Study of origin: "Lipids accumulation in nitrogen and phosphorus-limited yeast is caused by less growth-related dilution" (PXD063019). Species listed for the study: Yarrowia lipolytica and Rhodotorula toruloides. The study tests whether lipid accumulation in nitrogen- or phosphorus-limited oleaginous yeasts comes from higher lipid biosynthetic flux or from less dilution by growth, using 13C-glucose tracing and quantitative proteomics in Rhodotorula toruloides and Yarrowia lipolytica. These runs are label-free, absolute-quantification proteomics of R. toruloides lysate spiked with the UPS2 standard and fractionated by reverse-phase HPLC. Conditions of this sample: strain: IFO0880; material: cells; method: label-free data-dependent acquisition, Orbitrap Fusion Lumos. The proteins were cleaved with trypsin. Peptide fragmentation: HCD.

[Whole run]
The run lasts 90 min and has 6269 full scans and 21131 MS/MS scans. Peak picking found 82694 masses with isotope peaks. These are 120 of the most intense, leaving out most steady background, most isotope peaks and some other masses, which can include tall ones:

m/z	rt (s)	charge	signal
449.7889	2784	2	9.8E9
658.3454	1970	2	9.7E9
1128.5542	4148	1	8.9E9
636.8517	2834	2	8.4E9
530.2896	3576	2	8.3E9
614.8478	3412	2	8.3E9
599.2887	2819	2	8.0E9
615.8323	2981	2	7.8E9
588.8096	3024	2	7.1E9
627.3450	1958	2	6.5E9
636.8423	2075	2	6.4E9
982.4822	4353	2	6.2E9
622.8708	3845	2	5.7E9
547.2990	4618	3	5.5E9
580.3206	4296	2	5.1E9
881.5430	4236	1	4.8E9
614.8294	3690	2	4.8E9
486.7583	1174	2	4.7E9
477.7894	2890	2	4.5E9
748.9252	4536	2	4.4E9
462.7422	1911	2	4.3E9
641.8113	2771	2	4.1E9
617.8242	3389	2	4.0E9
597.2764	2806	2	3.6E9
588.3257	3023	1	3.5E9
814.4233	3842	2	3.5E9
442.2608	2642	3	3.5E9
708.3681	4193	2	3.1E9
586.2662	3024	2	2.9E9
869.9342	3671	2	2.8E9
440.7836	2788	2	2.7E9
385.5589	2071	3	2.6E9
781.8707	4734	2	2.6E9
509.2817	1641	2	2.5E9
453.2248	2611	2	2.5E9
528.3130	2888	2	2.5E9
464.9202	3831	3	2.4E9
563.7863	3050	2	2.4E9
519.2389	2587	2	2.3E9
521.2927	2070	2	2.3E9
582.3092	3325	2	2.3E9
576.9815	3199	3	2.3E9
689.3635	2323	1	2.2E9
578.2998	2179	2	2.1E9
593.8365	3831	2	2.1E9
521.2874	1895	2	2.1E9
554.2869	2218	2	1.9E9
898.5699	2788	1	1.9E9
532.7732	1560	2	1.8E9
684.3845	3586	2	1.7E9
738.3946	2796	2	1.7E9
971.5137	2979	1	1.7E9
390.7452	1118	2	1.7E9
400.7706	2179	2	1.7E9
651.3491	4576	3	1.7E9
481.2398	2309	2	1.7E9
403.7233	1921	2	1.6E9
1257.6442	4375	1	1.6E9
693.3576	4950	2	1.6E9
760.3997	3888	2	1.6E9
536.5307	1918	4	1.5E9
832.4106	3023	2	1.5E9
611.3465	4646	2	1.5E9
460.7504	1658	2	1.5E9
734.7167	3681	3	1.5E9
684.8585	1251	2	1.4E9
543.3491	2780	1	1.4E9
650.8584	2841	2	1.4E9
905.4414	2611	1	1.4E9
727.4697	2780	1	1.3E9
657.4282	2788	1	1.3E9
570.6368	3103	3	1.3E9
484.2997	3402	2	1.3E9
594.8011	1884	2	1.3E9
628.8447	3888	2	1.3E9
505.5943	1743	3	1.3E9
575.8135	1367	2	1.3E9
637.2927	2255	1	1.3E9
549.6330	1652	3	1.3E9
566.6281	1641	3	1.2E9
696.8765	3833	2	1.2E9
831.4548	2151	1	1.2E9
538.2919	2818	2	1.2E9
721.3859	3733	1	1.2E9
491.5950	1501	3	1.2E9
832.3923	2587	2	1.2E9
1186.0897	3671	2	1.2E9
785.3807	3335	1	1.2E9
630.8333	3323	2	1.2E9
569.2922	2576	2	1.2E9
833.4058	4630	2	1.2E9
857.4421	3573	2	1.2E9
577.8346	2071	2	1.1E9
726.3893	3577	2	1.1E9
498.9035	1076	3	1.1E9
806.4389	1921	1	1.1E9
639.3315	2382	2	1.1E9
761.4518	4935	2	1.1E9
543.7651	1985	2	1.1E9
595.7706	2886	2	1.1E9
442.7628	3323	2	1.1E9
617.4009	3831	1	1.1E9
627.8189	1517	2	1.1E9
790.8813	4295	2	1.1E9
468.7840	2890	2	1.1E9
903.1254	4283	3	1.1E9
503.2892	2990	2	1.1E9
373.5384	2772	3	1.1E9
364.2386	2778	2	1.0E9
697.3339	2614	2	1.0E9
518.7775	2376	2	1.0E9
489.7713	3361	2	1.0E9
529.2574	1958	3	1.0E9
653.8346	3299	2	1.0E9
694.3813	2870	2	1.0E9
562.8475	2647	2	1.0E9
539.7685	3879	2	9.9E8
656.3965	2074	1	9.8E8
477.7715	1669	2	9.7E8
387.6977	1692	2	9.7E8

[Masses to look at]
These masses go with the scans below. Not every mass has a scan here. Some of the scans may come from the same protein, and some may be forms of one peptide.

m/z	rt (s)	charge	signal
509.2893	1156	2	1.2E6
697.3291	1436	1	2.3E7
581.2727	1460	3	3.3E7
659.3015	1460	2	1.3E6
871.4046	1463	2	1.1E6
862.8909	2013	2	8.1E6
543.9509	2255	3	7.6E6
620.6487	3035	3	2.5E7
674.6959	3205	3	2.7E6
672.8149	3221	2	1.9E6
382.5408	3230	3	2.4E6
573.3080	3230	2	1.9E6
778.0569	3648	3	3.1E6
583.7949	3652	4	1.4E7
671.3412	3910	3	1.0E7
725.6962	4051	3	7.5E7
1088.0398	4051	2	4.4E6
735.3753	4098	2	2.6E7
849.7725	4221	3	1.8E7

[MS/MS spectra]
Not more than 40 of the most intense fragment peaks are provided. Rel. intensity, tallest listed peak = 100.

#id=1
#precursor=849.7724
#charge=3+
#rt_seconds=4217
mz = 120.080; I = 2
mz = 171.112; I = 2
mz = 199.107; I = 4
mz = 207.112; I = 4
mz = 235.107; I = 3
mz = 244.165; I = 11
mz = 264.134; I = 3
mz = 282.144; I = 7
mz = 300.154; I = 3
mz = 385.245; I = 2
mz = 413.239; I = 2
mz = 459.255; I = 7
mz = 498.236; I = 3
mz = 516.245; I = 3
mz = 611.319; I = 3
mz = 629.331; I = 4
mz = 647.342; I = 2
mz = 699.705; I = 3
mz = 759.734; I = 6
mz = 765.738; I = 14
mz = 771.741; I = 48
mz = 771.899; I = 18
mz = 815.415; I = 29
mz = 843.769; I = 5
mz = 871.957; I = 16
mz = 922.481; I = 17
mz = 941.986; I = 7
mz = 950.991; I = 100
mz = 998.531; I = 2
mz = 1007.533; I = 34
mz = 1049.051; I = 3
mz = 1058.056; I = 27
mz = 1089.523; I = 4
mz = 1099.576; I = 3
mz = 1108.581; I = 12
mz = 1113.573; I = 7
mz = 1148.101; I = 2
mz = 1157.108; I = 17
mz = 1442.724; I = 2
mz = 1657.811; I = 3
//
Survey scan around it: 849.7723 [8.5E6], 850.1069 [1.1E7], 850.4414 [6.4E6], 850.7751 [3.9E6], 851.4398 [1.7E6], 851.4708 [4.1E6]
Putative peptide: FSPTTIGTLSPLSRPPSSFDSQPK (confidence 99%)
Identified fragments: 244.165 is y2, 459.255 is y4, 1089.523 is y10, 771.899 is y14++, 815.415 is y15++, 871.957 is y16++, 922.481 is y17++, 950.991 is y18++, 1007.533 is y19++, 1058.056 is y20++, 1108.581 is y21++, 1157.108 is y22++, 771.741 is y22+++, 235.107 is b2, 647.342 is b6, 941.986 is y18-H2O++, 998.531 is y19-H2O++, 1049.051 is y20-H2O++, 1099.576 is y21-H2O++, 1148.101 is y22-H2O++, 516.245 is b5-H2O, 629.331 is b6-H2O, 207.112 is a2, 843.769 is precursor-H2O+++, 171.112 is int IG, 199.107 is int PT, 264.134 is int PPS-H2O, 282.144 is int PPS, 300.154 is int PTT, 385.245 is int IGTL, 413.239 is int PTTI, 120.080 is immonium F

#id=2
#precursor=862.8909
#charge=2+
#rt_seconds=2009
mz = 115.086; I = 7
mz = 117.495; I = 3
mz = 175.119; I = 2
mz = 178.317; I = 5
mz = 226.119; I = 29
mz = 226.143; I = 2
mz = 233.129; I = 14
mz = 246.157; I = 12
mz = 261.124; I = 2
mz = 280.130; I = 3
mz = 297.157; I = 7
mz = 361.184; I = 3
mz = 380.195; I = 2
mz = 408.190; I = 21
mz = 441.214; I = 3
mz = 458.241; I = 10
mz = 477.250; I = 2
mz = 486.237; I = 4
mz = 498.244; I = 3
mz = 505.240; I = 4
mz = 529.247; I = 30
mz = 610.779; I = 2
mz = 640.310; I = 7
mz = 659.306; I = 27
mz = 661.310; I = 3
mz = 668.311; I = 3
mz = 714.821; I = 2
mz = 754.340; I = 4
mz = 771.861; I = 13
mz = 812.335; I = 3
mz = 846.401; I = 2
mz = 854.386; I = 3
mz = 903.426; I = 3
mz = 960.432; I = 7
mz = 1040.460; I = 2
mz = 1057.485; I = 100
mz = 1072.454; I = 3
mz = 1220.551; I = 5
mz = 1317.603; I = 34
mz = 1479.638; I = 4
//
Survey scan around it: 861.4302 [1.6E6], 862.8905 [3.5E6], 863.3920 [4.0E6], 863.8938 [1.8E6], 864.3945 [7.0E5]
Putative peptide: [Gln->pyro-Glu]-QAPQPYPGGGQYHDAR (confidence 99%)
Identified fragments: 175.119 is y1, 246.157 is y2, 361.184 is y3, 498.244 is y4, 661.310 is y5, 960.432 is y9, 1057.485 is y10, 529.247 is y10++, 1220.551 is y11, 610.779 is y11++, 1317.603 is y12, 659.306 is y12++, 771.861 is y14++, 280.130 is b3, 408.190 is b4, 505.240 is b5, 668.311 is b6, 1479.638 is b14, 1040.460 is y10-NH3, 714.821 is y13-NH3++, 380.195 is a4, 477.250 is a5, 640.310 is a6, 854.386 is precursor-NH3++, 226.119 is int PQ, 233.129 is int PY-CO, 261.124 is int PY, 297.157 is int APQ, 486.237 is int PQPY

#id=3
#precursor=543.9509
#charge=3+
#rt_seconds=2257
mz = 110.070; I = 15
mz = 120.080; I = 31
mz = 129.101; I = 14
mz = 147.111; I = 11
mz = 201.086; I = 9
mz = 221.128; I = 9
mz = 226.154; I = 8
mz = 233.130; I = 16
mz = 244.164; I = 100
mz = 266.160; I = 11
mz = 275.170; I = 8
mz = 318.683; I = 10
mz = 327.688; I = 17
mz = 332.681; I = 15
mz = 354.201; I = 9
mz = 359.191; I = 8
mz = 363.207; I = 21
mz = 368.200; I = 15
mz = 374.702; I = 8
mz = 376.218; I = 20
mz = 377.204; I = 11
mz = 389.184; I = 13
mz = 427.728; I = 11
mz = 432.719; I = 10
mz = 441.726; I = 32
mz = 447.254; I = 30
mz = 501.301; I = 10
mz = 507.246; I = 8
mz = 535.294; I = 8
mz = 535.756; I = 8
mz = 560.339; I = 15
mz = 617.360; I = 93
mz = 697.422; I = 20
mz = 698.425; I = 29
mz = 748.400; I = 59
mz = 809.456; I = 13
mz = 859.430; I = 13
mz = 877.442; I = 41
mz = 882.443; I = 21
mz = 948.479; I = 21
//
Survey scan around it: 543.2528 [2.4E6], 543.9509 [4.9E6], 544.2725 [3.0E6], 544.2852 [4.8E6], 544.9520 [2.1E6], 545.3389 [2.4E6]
Putative peptide: HKPATFAEMGIATQK (confidence 99%)
Identified fragments: 147.111 is y1, 275.170 is y2, 376.218 is y3, 447.254 is y4, 560.339 is y5, 617.360 is y6, 748.400 is y7, 374.702 is y7++, 877.442 is y8, 948.479 is y9, 266.160 is b2, 535.294 is b5, 377.204 is b7++, 882.443 is b8, 441.726 is b8++, 507.246 is b9++, 535.756 is b10++, 129.101 is y1-H2O, 359.191 is y3-NH3, 859.430 is y8-H2O, 332.681 is b6-H2O++, 368.200 is b7-H2O++, 432.719 is b8-H2O++, 201.086 is int AE, 226.154 is int KP, 110.070 is immonium H, 120.080 is immonium F

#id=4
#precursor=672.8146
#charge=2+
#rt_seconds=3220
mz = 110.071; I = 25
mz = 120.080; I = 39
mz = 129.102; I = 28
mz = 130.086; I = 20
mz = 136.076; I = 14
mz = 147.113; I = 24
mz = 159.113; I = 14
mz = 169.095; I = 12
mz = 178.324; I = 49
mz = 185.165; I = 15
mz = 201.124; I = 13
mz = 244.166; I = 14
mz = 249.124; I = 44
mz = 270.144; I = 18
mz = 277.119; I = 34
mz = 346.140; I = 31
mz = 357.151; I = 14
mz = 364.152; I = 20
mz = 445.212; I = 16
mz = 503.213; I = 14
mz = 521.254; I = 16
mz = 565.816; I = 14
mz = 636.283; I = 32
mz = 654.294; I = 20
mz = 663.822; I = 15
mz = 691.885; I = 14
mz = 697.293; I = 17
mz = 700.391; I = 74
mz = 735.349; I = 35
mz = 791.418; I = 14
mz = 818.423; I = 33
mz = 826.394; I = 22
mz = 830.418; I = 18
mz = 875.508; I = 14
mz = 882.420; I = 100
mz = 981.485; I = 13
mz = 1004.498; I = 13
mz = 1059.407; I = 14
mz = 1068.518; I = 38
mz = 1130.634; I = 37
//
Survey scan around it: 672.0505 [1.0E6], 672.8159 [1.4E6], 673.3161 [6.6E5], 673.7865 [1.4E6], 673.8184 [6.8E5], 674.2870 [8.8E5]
Putative peptide: FESVFVDAQM[Oxidation]R (confidence 99%)
Identified fragments: 521.254 is y4, 636.283 is y5, 735.349 is y6, 882.420 is y7, 981.485 is y8, 1068.518 is y9, 277.119 is b2, 364.152 is b3, 818.423 is y7-CH4SO, 346.140 is b3-H2O, 445.212 is b4-H2O, 249.124 is a2, 663.822 is precursor-H2O++, 120.080 is immonium F

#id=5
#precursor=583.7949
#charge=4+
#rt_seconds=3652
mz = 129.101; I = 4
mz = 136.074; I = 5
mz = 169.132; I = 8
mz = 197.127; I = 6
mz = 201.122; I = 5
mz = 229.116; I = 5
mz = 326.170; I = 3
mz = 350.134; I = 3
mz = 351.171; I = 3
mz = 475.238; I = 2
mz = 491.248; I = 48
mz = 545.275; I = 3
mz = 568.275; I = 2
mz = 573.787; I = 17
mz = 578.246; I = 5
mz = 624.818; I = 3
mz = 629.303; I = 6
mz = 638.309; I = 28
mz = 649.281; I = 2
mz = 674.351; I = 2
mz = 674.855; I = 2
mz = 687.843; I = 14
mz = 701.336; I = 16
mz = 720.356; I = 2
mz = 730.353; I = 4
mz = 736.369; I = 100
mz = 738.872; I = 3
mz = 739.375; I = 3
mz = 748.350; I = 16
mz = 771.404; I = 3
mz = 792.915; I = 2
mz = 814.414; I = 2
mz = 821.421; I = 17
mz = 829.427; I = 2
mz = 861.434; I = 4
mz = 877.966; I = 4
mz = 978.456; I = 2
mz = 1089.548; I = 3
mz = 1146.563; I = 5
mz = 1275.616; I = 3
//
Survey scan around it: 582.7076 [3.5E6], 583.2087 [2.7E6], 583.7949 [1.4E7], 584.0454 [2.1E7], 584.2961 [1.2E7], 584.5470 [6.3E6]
Putative peptide: VQ[Deamidated]ADYLGLPVEGPYKPEHYR (confidence 98%)
Identified fragments: 475.238 is y3, 701.336 is y5, 351.171 is y5++, 829.427 is y6, 1089.548 is y8, 545.275 is y8++, 1146.563 is y9, 573.787 is y9++, 1275.616 is y10, 638.309 is y10++, 687.843 is y11++, 736.369 is y12++, 491.248 is y12+++, 792.915 is y13++, 821.421 is y14++, 877.966 is y15++, 229.116 is b2, 578.246 is b5, 748.350 is b7, 861.434 is b8, 629.303 is y10-H2O++, 201.122 is a2, 720.356 is a7, 169.132 is int PV-CO, 197.127 is int PV, 326.170 is int PVE, 350.134 is int ADY, 136.074 is immonium Y

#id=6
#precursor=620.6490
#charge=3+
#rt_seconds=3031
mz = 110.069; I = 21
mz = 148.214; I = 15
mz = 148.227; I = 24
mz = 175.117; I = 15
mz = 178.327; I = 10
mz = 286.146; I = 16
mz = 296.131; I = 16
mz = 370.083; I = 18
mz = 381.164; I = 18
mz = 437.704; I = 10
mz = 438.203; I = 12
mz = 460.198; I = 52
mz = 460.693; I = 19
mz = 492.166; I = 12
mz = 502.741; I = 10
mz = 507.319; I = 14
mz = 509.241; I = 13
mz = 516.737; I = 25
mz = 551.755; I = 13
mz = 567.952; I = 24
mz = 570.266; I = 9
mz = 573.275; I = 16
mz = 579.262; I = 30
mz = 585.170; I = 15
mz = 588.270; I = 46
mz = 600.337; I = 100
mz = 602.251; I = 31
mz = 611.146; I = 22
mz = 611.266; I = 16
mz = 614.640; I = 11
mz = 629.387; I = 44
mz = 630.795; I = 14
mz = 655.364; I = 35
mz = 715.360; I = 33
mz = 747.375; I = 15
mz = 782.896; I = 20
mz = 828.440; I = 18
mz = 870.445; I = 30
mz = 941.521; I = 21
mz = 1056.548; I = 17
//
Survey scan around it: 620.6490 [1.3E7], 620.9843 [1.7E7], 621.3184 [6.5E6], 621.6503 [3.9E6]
Putative peptide: ASHAAASAHDLLDPLGSAR (confidence 99%)
Identified fragments: 175.117 is y1, 600.337 is y6, 715.360 is y7, 828.440 is y8, 941.521 is y9, 1056.548 is y10, 747.375 is y15++, 782.896 is y16++, 567.952 is y17+++, 296.131 is b3, 438.203 is b5, 509.241 is b6, 460.198 is b10++, 516.737 is b11++, 573.275 is b12++, 630.795 is b13++, 614.640 is precursor-H2O+++, 110.069 is immonium H

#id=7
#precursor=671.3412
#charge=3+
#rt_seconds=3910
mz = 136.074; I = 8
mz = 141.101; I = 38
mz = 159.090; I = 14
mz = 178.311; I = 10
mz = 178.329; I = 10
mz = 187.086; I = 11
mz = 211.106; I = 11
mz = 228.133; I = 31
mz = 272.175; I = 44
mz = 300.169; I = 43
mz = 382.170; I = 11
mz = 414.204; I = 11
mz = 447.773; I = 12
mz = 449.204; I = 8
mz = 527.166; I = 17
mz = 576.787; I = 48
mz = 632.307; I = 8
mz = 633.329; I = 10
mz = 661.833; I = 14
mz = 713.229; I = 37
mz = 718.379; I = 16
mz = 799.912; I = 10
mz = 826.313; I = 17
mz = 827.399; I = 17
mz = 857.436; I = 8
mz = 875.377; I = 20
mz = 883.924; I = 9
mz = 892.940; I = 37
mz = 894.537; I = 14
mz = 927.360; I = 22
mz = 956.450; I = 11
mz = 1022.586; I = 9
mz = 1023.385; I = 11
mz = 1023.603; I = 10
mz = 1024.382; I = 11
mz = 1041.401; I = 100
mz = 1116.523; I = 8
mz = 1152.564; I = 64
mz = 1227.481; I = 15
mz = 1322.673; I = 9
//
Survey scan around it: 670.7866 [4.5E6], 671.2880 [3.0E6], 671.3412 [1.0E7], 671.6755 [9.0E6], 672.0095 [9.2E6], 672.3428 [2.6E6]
Putative peptide: VQADYLGLPVEGPYKPEH (confidence 99%)
Identified fragments: 382.170 is y3, 827.399 is y7, 956.450 is y8, 1152.564 is y10, 576.787 is y10++, 633.329 is y11++, 1322.673 is y12, 661.833 is y12++, 718.379 is y13++, 799.912 is y14++, 857.436 is y15++, 892.940 is y16++, 228.133 is b2, 414.204 is b4, 883.924 is y16-H2O++, 211.106 is b2-NH3, 449.204 is int DYLG, 136.074 is immonium Y

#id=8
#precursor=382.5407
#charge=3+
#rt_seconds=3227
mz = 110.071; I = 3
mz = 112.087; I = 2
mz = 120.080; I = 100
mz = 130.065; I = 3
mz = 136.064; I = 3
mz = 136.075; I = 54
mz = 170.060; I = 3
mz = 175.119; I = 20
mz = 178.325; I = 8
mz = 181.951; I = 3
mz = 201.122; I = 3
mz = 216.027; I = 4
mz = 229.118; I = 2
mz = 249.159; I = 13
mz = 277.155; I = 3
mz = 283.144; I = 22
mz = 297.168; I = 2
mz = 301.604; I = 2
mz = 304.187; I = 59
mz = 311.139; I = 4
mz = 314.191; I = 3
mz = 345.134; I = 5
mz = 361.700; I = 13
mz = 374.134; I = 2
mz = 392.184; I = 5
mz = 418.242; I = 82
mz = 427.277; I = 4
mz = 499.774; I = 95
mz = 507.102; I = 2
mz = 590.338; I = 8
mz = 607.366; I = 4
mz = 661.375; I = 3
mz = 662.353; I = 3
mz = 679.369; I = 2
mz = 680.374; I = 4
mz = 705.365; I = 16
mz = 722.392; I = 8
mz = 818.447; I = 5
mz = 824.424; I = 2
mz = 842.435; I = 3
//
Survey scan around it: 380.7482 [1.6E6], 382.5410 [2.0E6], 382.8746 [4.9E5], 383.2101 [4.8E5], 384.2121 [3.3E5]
Putative peptide: FYLDYIRR (confidence 95%)
Identified fragments: 175.119 is y1, 607.366 is y4, 304.187 is y4++, 722.392 is y5, 361.700 is y5++, 418.242 is y6++, 499.774 is y7++, 311.139 is b2, 314.191 is y2-NH3, 427.277 is y3-NH3, 590.338 is y4-NH3, 705.365 is y5-NH3, 818.447 is y6-NH3, 283.144 is a2, 201.122 is int LD-CO, 229.118 is int LD, 249.159 is int YL-CO, 277.155 is int YL, 392.184 is int YLD, 112.087 is immonium R-NH3, 120.080 is immonium F, 136.075 is immonium Y

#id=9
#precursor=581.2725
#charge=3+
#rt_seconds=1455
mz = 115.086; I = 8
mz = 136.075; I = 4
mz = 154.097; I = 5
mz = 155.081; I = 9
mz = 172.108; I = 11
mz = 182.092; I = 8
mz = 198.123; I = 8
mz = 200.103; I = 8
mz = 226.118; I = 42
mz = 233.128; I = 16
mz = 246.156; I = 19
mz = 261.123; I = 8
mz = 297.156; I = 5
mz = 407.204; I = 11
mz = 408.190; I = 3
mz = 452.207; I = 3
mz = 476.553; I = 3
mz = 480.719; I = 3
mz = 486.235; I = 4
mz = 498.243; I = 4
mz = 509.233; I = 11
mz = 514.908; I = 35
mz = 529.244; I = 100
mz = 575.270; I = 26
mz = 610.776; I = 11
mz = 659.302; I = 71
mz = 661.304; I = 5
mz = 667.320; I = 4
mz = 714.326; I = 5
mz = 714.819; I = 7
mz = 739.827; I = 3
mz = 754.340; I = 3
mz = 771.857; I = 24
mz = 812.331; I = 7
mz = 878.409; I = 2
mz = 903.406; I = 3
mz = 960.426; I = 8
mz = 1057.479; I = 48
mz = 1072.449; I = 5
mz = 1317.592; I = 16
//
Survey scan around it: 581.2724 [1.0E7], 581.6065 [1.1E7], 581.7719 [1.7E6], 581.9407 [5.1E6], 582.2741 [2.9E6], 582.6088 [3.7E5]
Compared with scan 2, the neutral mass is about 17.03 Da heavier. Recurring here: scan 2's y5, y9, y10, y10++, y11++, y12, y12++ and y14++. Moved by the same mass: scan 2's b3 to 297.156.
Putative peptide: QAPQPYPGGGQYHDAR (confidence 99%)
Identified fragments: 246.156 is y2, 498.243 is y4, 661.304 is y5, 903.406 is y8, 452.207 is y8++, 960.426 is y9, 480.719 is y9++, 1057.479 is y10, 529.244 is y10++, 610.776 is y11++, 1317.592 is y12, 659.302 is y12++, 771.857 is y14++, 514.908 is y14+++, 200.103 is b2, 297.156 is b3, 714.326 is y13-H2O++, 714.819 is y13-NH3++, 182.092 is b2-H2O, 407.204 is b4-H2O, 408.190 is b4-NH3, 667.320 is b6-H2O, 878.409 is b9-H2O, 739.827 is b14-H2O++, 172.108 is a2, 575.270 is precursor-H2O+++, 155.081 is int PG, 198.123 is int PQ-CO, 226.118 is int PQ, 233.128 is int PY-CO, 261.123 is int PY, 486.235 is int PQPY, 136.075 is immonium Y

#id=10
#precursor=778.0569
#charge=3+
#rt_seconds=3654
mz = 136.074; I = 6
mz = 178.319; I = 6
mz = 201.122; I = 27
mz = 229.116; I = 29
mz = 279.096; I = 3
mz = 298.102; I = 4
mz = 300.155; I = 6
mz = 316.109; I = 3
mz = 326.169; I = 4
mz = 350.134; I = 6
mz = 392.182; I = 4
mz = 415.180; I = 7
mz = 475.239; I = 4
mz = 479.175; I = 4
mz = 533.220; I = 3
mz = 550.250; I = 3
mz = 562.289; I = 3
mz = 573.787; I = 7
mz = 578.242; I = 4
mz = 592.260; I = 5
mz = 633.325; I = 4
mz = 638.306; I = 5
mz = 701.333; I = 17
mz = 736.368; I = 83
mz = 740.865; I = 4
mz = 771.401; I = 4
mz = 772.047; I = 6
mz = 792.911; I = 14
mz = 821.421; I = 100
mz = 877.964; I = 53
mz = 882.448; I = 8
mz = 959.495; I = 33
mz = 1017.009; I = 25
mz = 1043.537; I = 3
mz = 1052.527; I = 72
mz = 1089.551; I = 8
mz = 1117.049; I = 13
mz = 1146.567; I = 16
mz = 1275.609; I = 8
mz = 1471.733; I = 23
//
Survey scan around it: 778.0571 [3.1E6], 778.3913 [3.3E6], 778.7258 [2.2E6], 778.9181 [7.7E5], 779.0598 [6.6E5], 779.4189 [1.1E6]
The same neutral mass as scan 5, in a different charge state and at about the same time. Recurring here: scan 5's y9, y9++, y10, y10++, y12++, y13++, y14++ and y15++.
Putative peptide: VQ[Deamidated]ADYLGLPVEGPYKPEHYR (confidence 99%)
Identified fragments: 475.239 is y3, 701.333 is y5, 1089.551 is y8, 1146.567 is y9, 573.787 is y9++, 1275.609 is y10, 638.306 is y10++, 1471.733 is y12, 736.368 is y12++, 792.911 is y13++, 821.421 is y14++, 877.964 is y15++, 959.495 is y16++, 1017.009 is y17++, 1052.527 is y18++, 1117.049 is y19++, 229.116 is b2, 300.155 is b3, 415.180 is b4, 578.242 is b5, 201.122 is a2, 550.250 is a5, 772.047 is precursor-H2O+++, 279.096 is int DY, 326.169 is int PVE, 350.134 is int ADY, 392.182 is int DYL, 479.175 is int Q[Deamidated]ADY, 136.074 is immonium Y

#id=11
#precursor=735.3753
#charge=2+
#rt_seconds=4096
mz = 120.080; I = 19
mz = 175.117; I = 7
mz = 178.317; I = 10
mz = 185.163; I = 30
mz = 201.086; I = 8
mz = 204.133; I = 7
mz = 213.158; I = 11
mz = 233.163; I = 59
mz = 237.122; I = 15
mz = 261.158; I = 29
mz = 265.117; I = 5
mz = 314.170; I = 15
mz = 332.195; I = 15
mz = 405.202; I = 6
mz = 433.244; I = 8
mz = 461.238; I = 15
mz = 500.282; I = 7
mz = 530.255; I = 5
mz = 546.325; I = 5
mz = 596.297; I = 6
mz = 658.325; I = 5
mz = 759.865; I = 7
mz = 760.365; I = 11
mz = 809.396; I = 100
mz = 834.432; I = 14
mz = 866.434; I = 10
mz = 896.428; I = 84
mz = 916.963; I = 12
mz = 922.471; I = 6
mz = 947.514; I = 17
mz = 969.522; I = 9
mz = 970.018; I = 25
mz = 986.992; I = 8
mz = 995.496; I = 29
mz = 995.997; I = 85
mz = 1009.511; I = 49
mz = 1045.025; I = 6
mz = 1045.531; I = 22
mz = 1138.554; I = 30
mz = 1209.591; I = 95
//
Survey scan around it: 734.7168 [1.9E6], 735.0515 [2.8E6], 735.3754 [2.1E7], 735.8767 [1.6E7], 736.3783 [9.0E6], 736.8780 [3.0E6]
Putative peptide: FIAELSPAYMTAR (confidence 98%)
Identified fragments: 175.117 is y1, 809.396 is y7, 405.202 is y7++, 896.428 is y8, 1009.511 is y9, 1138.554 is y10, 1209.591 is y11, 261.158 is b2, 332.195 is b3, 461.238 is b4, 596.297 is y11-H2O++, 233.163 is a2, 433.244 is a4, 201.086 is int AE, 314.170 is int IAE, 120.080 is immonium F

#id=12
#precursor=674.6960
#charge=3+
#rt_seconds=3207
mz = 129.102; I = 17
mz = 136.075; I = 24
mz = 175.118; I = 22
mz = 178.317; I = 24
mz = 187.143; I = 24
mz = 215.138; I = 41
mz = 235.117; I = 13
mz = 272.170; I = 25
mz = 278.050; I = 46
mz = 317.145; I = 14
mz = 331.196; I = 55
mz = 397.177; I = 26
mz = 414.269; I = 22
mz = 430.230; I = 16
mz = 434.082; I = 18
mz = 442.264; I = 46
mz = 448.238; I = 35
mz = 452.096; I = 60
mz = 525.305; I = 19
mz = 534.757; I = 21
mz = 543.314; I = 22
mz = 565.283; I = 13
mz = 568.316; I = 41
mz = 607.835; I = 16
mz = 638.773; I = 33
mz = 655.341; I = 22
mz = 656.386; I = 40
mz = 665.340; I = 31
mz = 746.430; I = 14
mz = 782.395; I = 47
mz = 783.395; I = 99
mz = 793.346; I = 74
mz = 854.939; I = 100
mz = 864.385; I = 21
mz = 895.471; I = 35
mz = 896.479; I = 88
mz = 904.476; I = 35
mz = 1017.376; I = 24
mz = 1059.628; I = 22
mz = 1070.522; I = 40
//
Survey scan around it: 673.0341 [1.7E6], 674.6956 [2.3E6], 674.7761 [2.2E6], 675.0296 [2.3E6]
Putative peptide: TLVPRPLPGQVAPQYDDR (confidence 90%)
Identified fragments: 175.118 is y1, 793.346 is y6, 397.177 is y6++, 864.385 is y7, 854.939 is y15++, 904.476 is y16++, 215.138 is b2, 1059.628 is b10, 895.471 is y16-H2O++, 187.143 is a2, 136.075 is immonium Y

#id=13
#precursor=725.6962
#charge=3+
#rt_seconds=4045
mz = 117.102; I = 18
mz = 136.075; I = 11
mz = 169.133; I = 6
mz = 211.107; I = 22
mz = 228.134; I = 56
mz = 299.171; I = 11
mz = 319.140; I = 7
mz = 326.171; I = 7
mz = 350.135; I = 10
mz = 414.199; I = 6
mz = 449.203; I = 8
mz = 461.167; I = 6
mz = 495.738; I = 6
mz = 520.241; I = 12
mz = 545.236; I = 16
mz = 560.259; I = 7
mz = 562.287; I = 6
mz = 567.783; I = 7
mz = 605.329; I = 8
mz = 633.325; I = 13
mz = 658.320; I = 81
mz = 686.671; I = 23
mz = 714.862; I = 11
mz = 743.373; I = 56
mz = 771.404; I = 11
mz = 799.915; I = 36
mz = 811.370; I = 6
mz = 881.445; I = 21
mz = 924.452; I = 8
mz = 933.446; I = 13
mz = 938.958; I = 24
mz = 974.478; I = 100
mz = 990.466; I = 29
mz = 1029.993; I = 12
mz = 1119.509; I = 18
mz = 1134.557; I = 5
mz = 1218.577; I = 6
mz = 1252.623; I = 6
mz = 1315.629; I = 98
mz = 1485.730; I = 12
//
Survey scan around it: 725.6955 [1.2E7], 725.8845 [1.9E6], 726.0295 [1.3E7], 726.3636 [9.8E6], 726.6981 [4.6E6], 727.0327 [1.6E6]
Relative to scan 7, this peptide measures about 163.07 Da heavier. The peaks in common include scan 7's b2 and b4. Shifted by that mass, divided by the ion's charge: scan 7's y3 to 545.236 (y4 here), y7 to 990.466 (y8 here), y8 to 1119.509 (y9 here), y10 to 1315.629 (y11 here), y10++ to 658.320 (y11++ here).
Putative peptide: VQADYLGLPVEGPYKPEHY (confidence 99%)
Identified fragments: 319.140 is y2, 545.236 is y4, 933.446 is y7, 990.466 is y8, 495.738 is y8++, 1119.509 is y9, 560.259 is y9++, 1218.577 is y10, 1315.629 is y11, 658.320 is y11++, 714.862 is y12++, 1485.730 is y13, 743.373 is y13++, 799.915 is y14++, 881.445 is y15++, 938.958 is y16++, 974.478 is y17++, 228.134 is b2, 299.171 is b3, 414.199 is b4, 1029.993 is y18-NH3++, 211.107 is b2-NH3, 326.171 is int PVE, 350.135 is int ADY, 449.203 is int DYLG, 136.075 is immonium Y

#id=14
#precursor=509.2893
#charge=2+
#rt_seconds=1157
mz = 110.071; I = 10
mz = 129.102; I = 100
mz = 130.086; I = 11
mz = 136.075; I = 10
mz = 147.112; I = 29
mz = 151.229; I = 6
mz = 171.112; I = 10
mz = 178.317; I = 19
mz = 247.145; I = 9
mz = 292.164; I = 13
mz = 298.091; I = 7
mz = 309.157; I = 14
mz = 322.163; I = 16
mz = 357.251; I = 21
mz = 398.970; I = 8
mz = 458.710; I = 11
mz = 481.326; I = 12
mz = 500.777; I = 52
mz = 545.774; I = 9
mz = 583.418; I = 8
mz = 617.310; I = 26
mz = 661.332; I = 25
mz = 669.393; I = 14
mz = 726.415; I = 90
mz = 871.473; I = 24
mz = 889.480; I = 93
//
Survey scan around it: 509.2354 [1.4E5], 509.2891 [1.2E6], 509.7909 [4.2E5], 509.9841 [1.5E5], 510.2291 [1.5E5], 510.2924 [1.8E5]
Putative peptide: KYGPSQPLK (confidence 99%)
Identified fragments: 147.112 is y1, 357.251 is y3, 669.393 is y6, 726.415 is y7, 889.480 is y8, 292.164 is b2, 661.332 is b6, 871.473 is b8, 129.102 is y1-H2O, 130.086 is y1-NH3, 322.163 is b6-H2O++, 500.777 is precursor-NH3++, 136.075 is immonium Y

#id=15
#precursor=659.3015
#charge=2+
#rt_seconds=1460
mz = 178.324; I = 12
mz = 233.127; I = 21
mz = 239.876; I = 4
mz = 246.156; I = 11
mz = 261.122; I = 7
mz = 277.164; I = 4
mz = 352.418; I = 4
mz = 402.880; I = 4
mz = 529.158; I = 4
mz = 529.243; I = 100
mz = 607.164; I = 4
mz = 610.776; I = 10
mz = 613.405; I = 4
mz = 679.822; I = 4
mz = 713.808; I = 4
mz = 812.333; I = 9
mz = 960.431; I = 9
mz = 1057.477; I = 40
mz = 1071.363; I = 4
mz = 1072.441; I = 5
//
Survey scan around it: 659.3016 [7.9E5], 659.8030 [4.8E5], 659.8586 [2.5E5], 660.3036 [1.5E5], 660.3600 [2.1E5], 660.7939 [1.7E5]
Against scan 9, this peptide measures about 424.21 Da lighter. The two peak together, so the shorter may have broken off the longer in the ion source. The peaks in common include scan 9's y2, y9, y10 and y11++.
Putative peptide: PYPGGGQYHDAR (confidence 85%)
Identified fragments: 246.156 is y2, 960.431 is y9, 1057.477 is y10, 610.776 is y11++, 261.122 is b2, 529.243 is b6, 1072.441 is b10, 233.127 is a2

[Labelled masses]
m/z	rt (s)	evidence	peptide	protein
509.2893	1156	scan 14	KYGPSQPLK	Adenosylhomocysteinase (A0A2T0AD12)
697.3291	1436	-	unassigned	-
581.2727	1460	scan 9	QAPQPYPGGGQYHDAR	Uncharacterized protein (A0A0K3C9V5)
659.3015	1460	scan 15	PYPGGGQYHDAR	Uncharacterized protein (A0A0K3C9V5)
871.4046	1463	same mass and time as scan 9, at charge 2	QAPQPYPGGGQYHDAR	Uncharacterized protein (A0A0K3C9V5)
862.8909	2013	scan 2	[Gln->pyro-Glu]-QAPQPYPGGGQYHDAR	Uncharacterized protein (A0A0K3C9V5)
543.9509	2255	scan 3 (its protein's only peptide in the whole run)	HKPATFAEMGIATQK	BY PROTMAP: gi|472580781|gb|EMS18554.1| chitin synthase activator [Rhodosporidium toruloides NP11] gi|647399817|emb|CDR44785.1| RHTO0S10e00474g1_1 [Rhodosporidium toruloides] (A0A0K3C8Z2) (rests on one peptide)
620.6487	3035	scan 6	ASHAAASAHDLLDPLGSAR	SNF5 / SMARCB1 / INI1-domain containing protein (A0A0K3CK67)
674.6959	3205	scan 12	TLVPRPLPGQVAPQYDDR	SNF5 / SMARCB1 / INI1-domain containing protein (A0A0K3CK67)
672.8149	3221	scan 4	FESVFVDAQM[Oxidation]R	Uncharacterized protein (A0A0K3C9V5)
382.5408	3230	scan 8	FYLDYIRR	mRNA 3'-end-processing protein RNA14 (A0A0K3C5W3)
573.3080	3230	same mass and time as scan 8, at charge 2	FYLDYIRR	mRNA 3'-end-processing protein RNA14 (A0A0K3C5W3)
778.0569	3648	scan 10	VQ[Deamidated]ADYLGLPVEGPYKPEHYR	Adenosylhomocysteinase (A0A2T0AD12)
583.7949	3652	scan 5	VQ[Deamidated]ADYLGLPVEGPYKPEHYR	Adenosylhomocysteinase (A0A2T0AD12)
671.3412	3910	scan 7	VQADYLGLPVEGPYKPEH	Adenosylhomocysteinase (A0A2T0AD12)
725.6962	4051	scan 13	VQADYLGLPVEGPYKPEHY	Adenosylhomocysteinase (A0A2T0AD12)
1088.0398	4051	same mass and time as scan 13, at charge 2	VQADYLGLPVEGPYKPEHY	Adenosylhomocysteinase (A0A2T0AD12)
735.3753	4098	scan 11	FIAELSPAYMTAR	mRNA 3'-end-processing protein RNA14 (A0A0K3C5W3)
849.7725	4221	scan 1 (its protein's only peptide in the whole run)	FSPTTIGTLSPLSRPPSSFDSQPK	Uncharacterized protein (A0A0K3C6C7) (rests on one peptide)

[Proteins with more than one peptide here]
- Scans 2, 4, 9 and 15: 3 peptides of Uncharacterized protein (FGENESH: predicted gene_2.683, A0A0K3C9V5). These scans cover residues 55-70 and 331-341 of its 541 residues.
- Scans 5, 7, 10, 13 and 14: 4 peptides of Adenosylhomocysteinase (AAT19DRAFT_12912, A0A2T0AD12). These scans cover residues 34-42 and 423-442 of its 443 residues.
- Scans 6 and 12: 2 peptides of SNF5 / SMARCB1 / INI1-domain containing protein (FGENESH: predicted gene_9.289, A0A0K3CK67). These scans cover residues 530-547 and 715-733 of its 924 residues.
- Scans 8 and 11: 2 peptides of mRNA 3'-end-processing protein RNA14 (FGENESH: predicted gene_1.89, A0A0K3C5W3). These scans cover residues 306-313 and 415-427 of its 991 residues.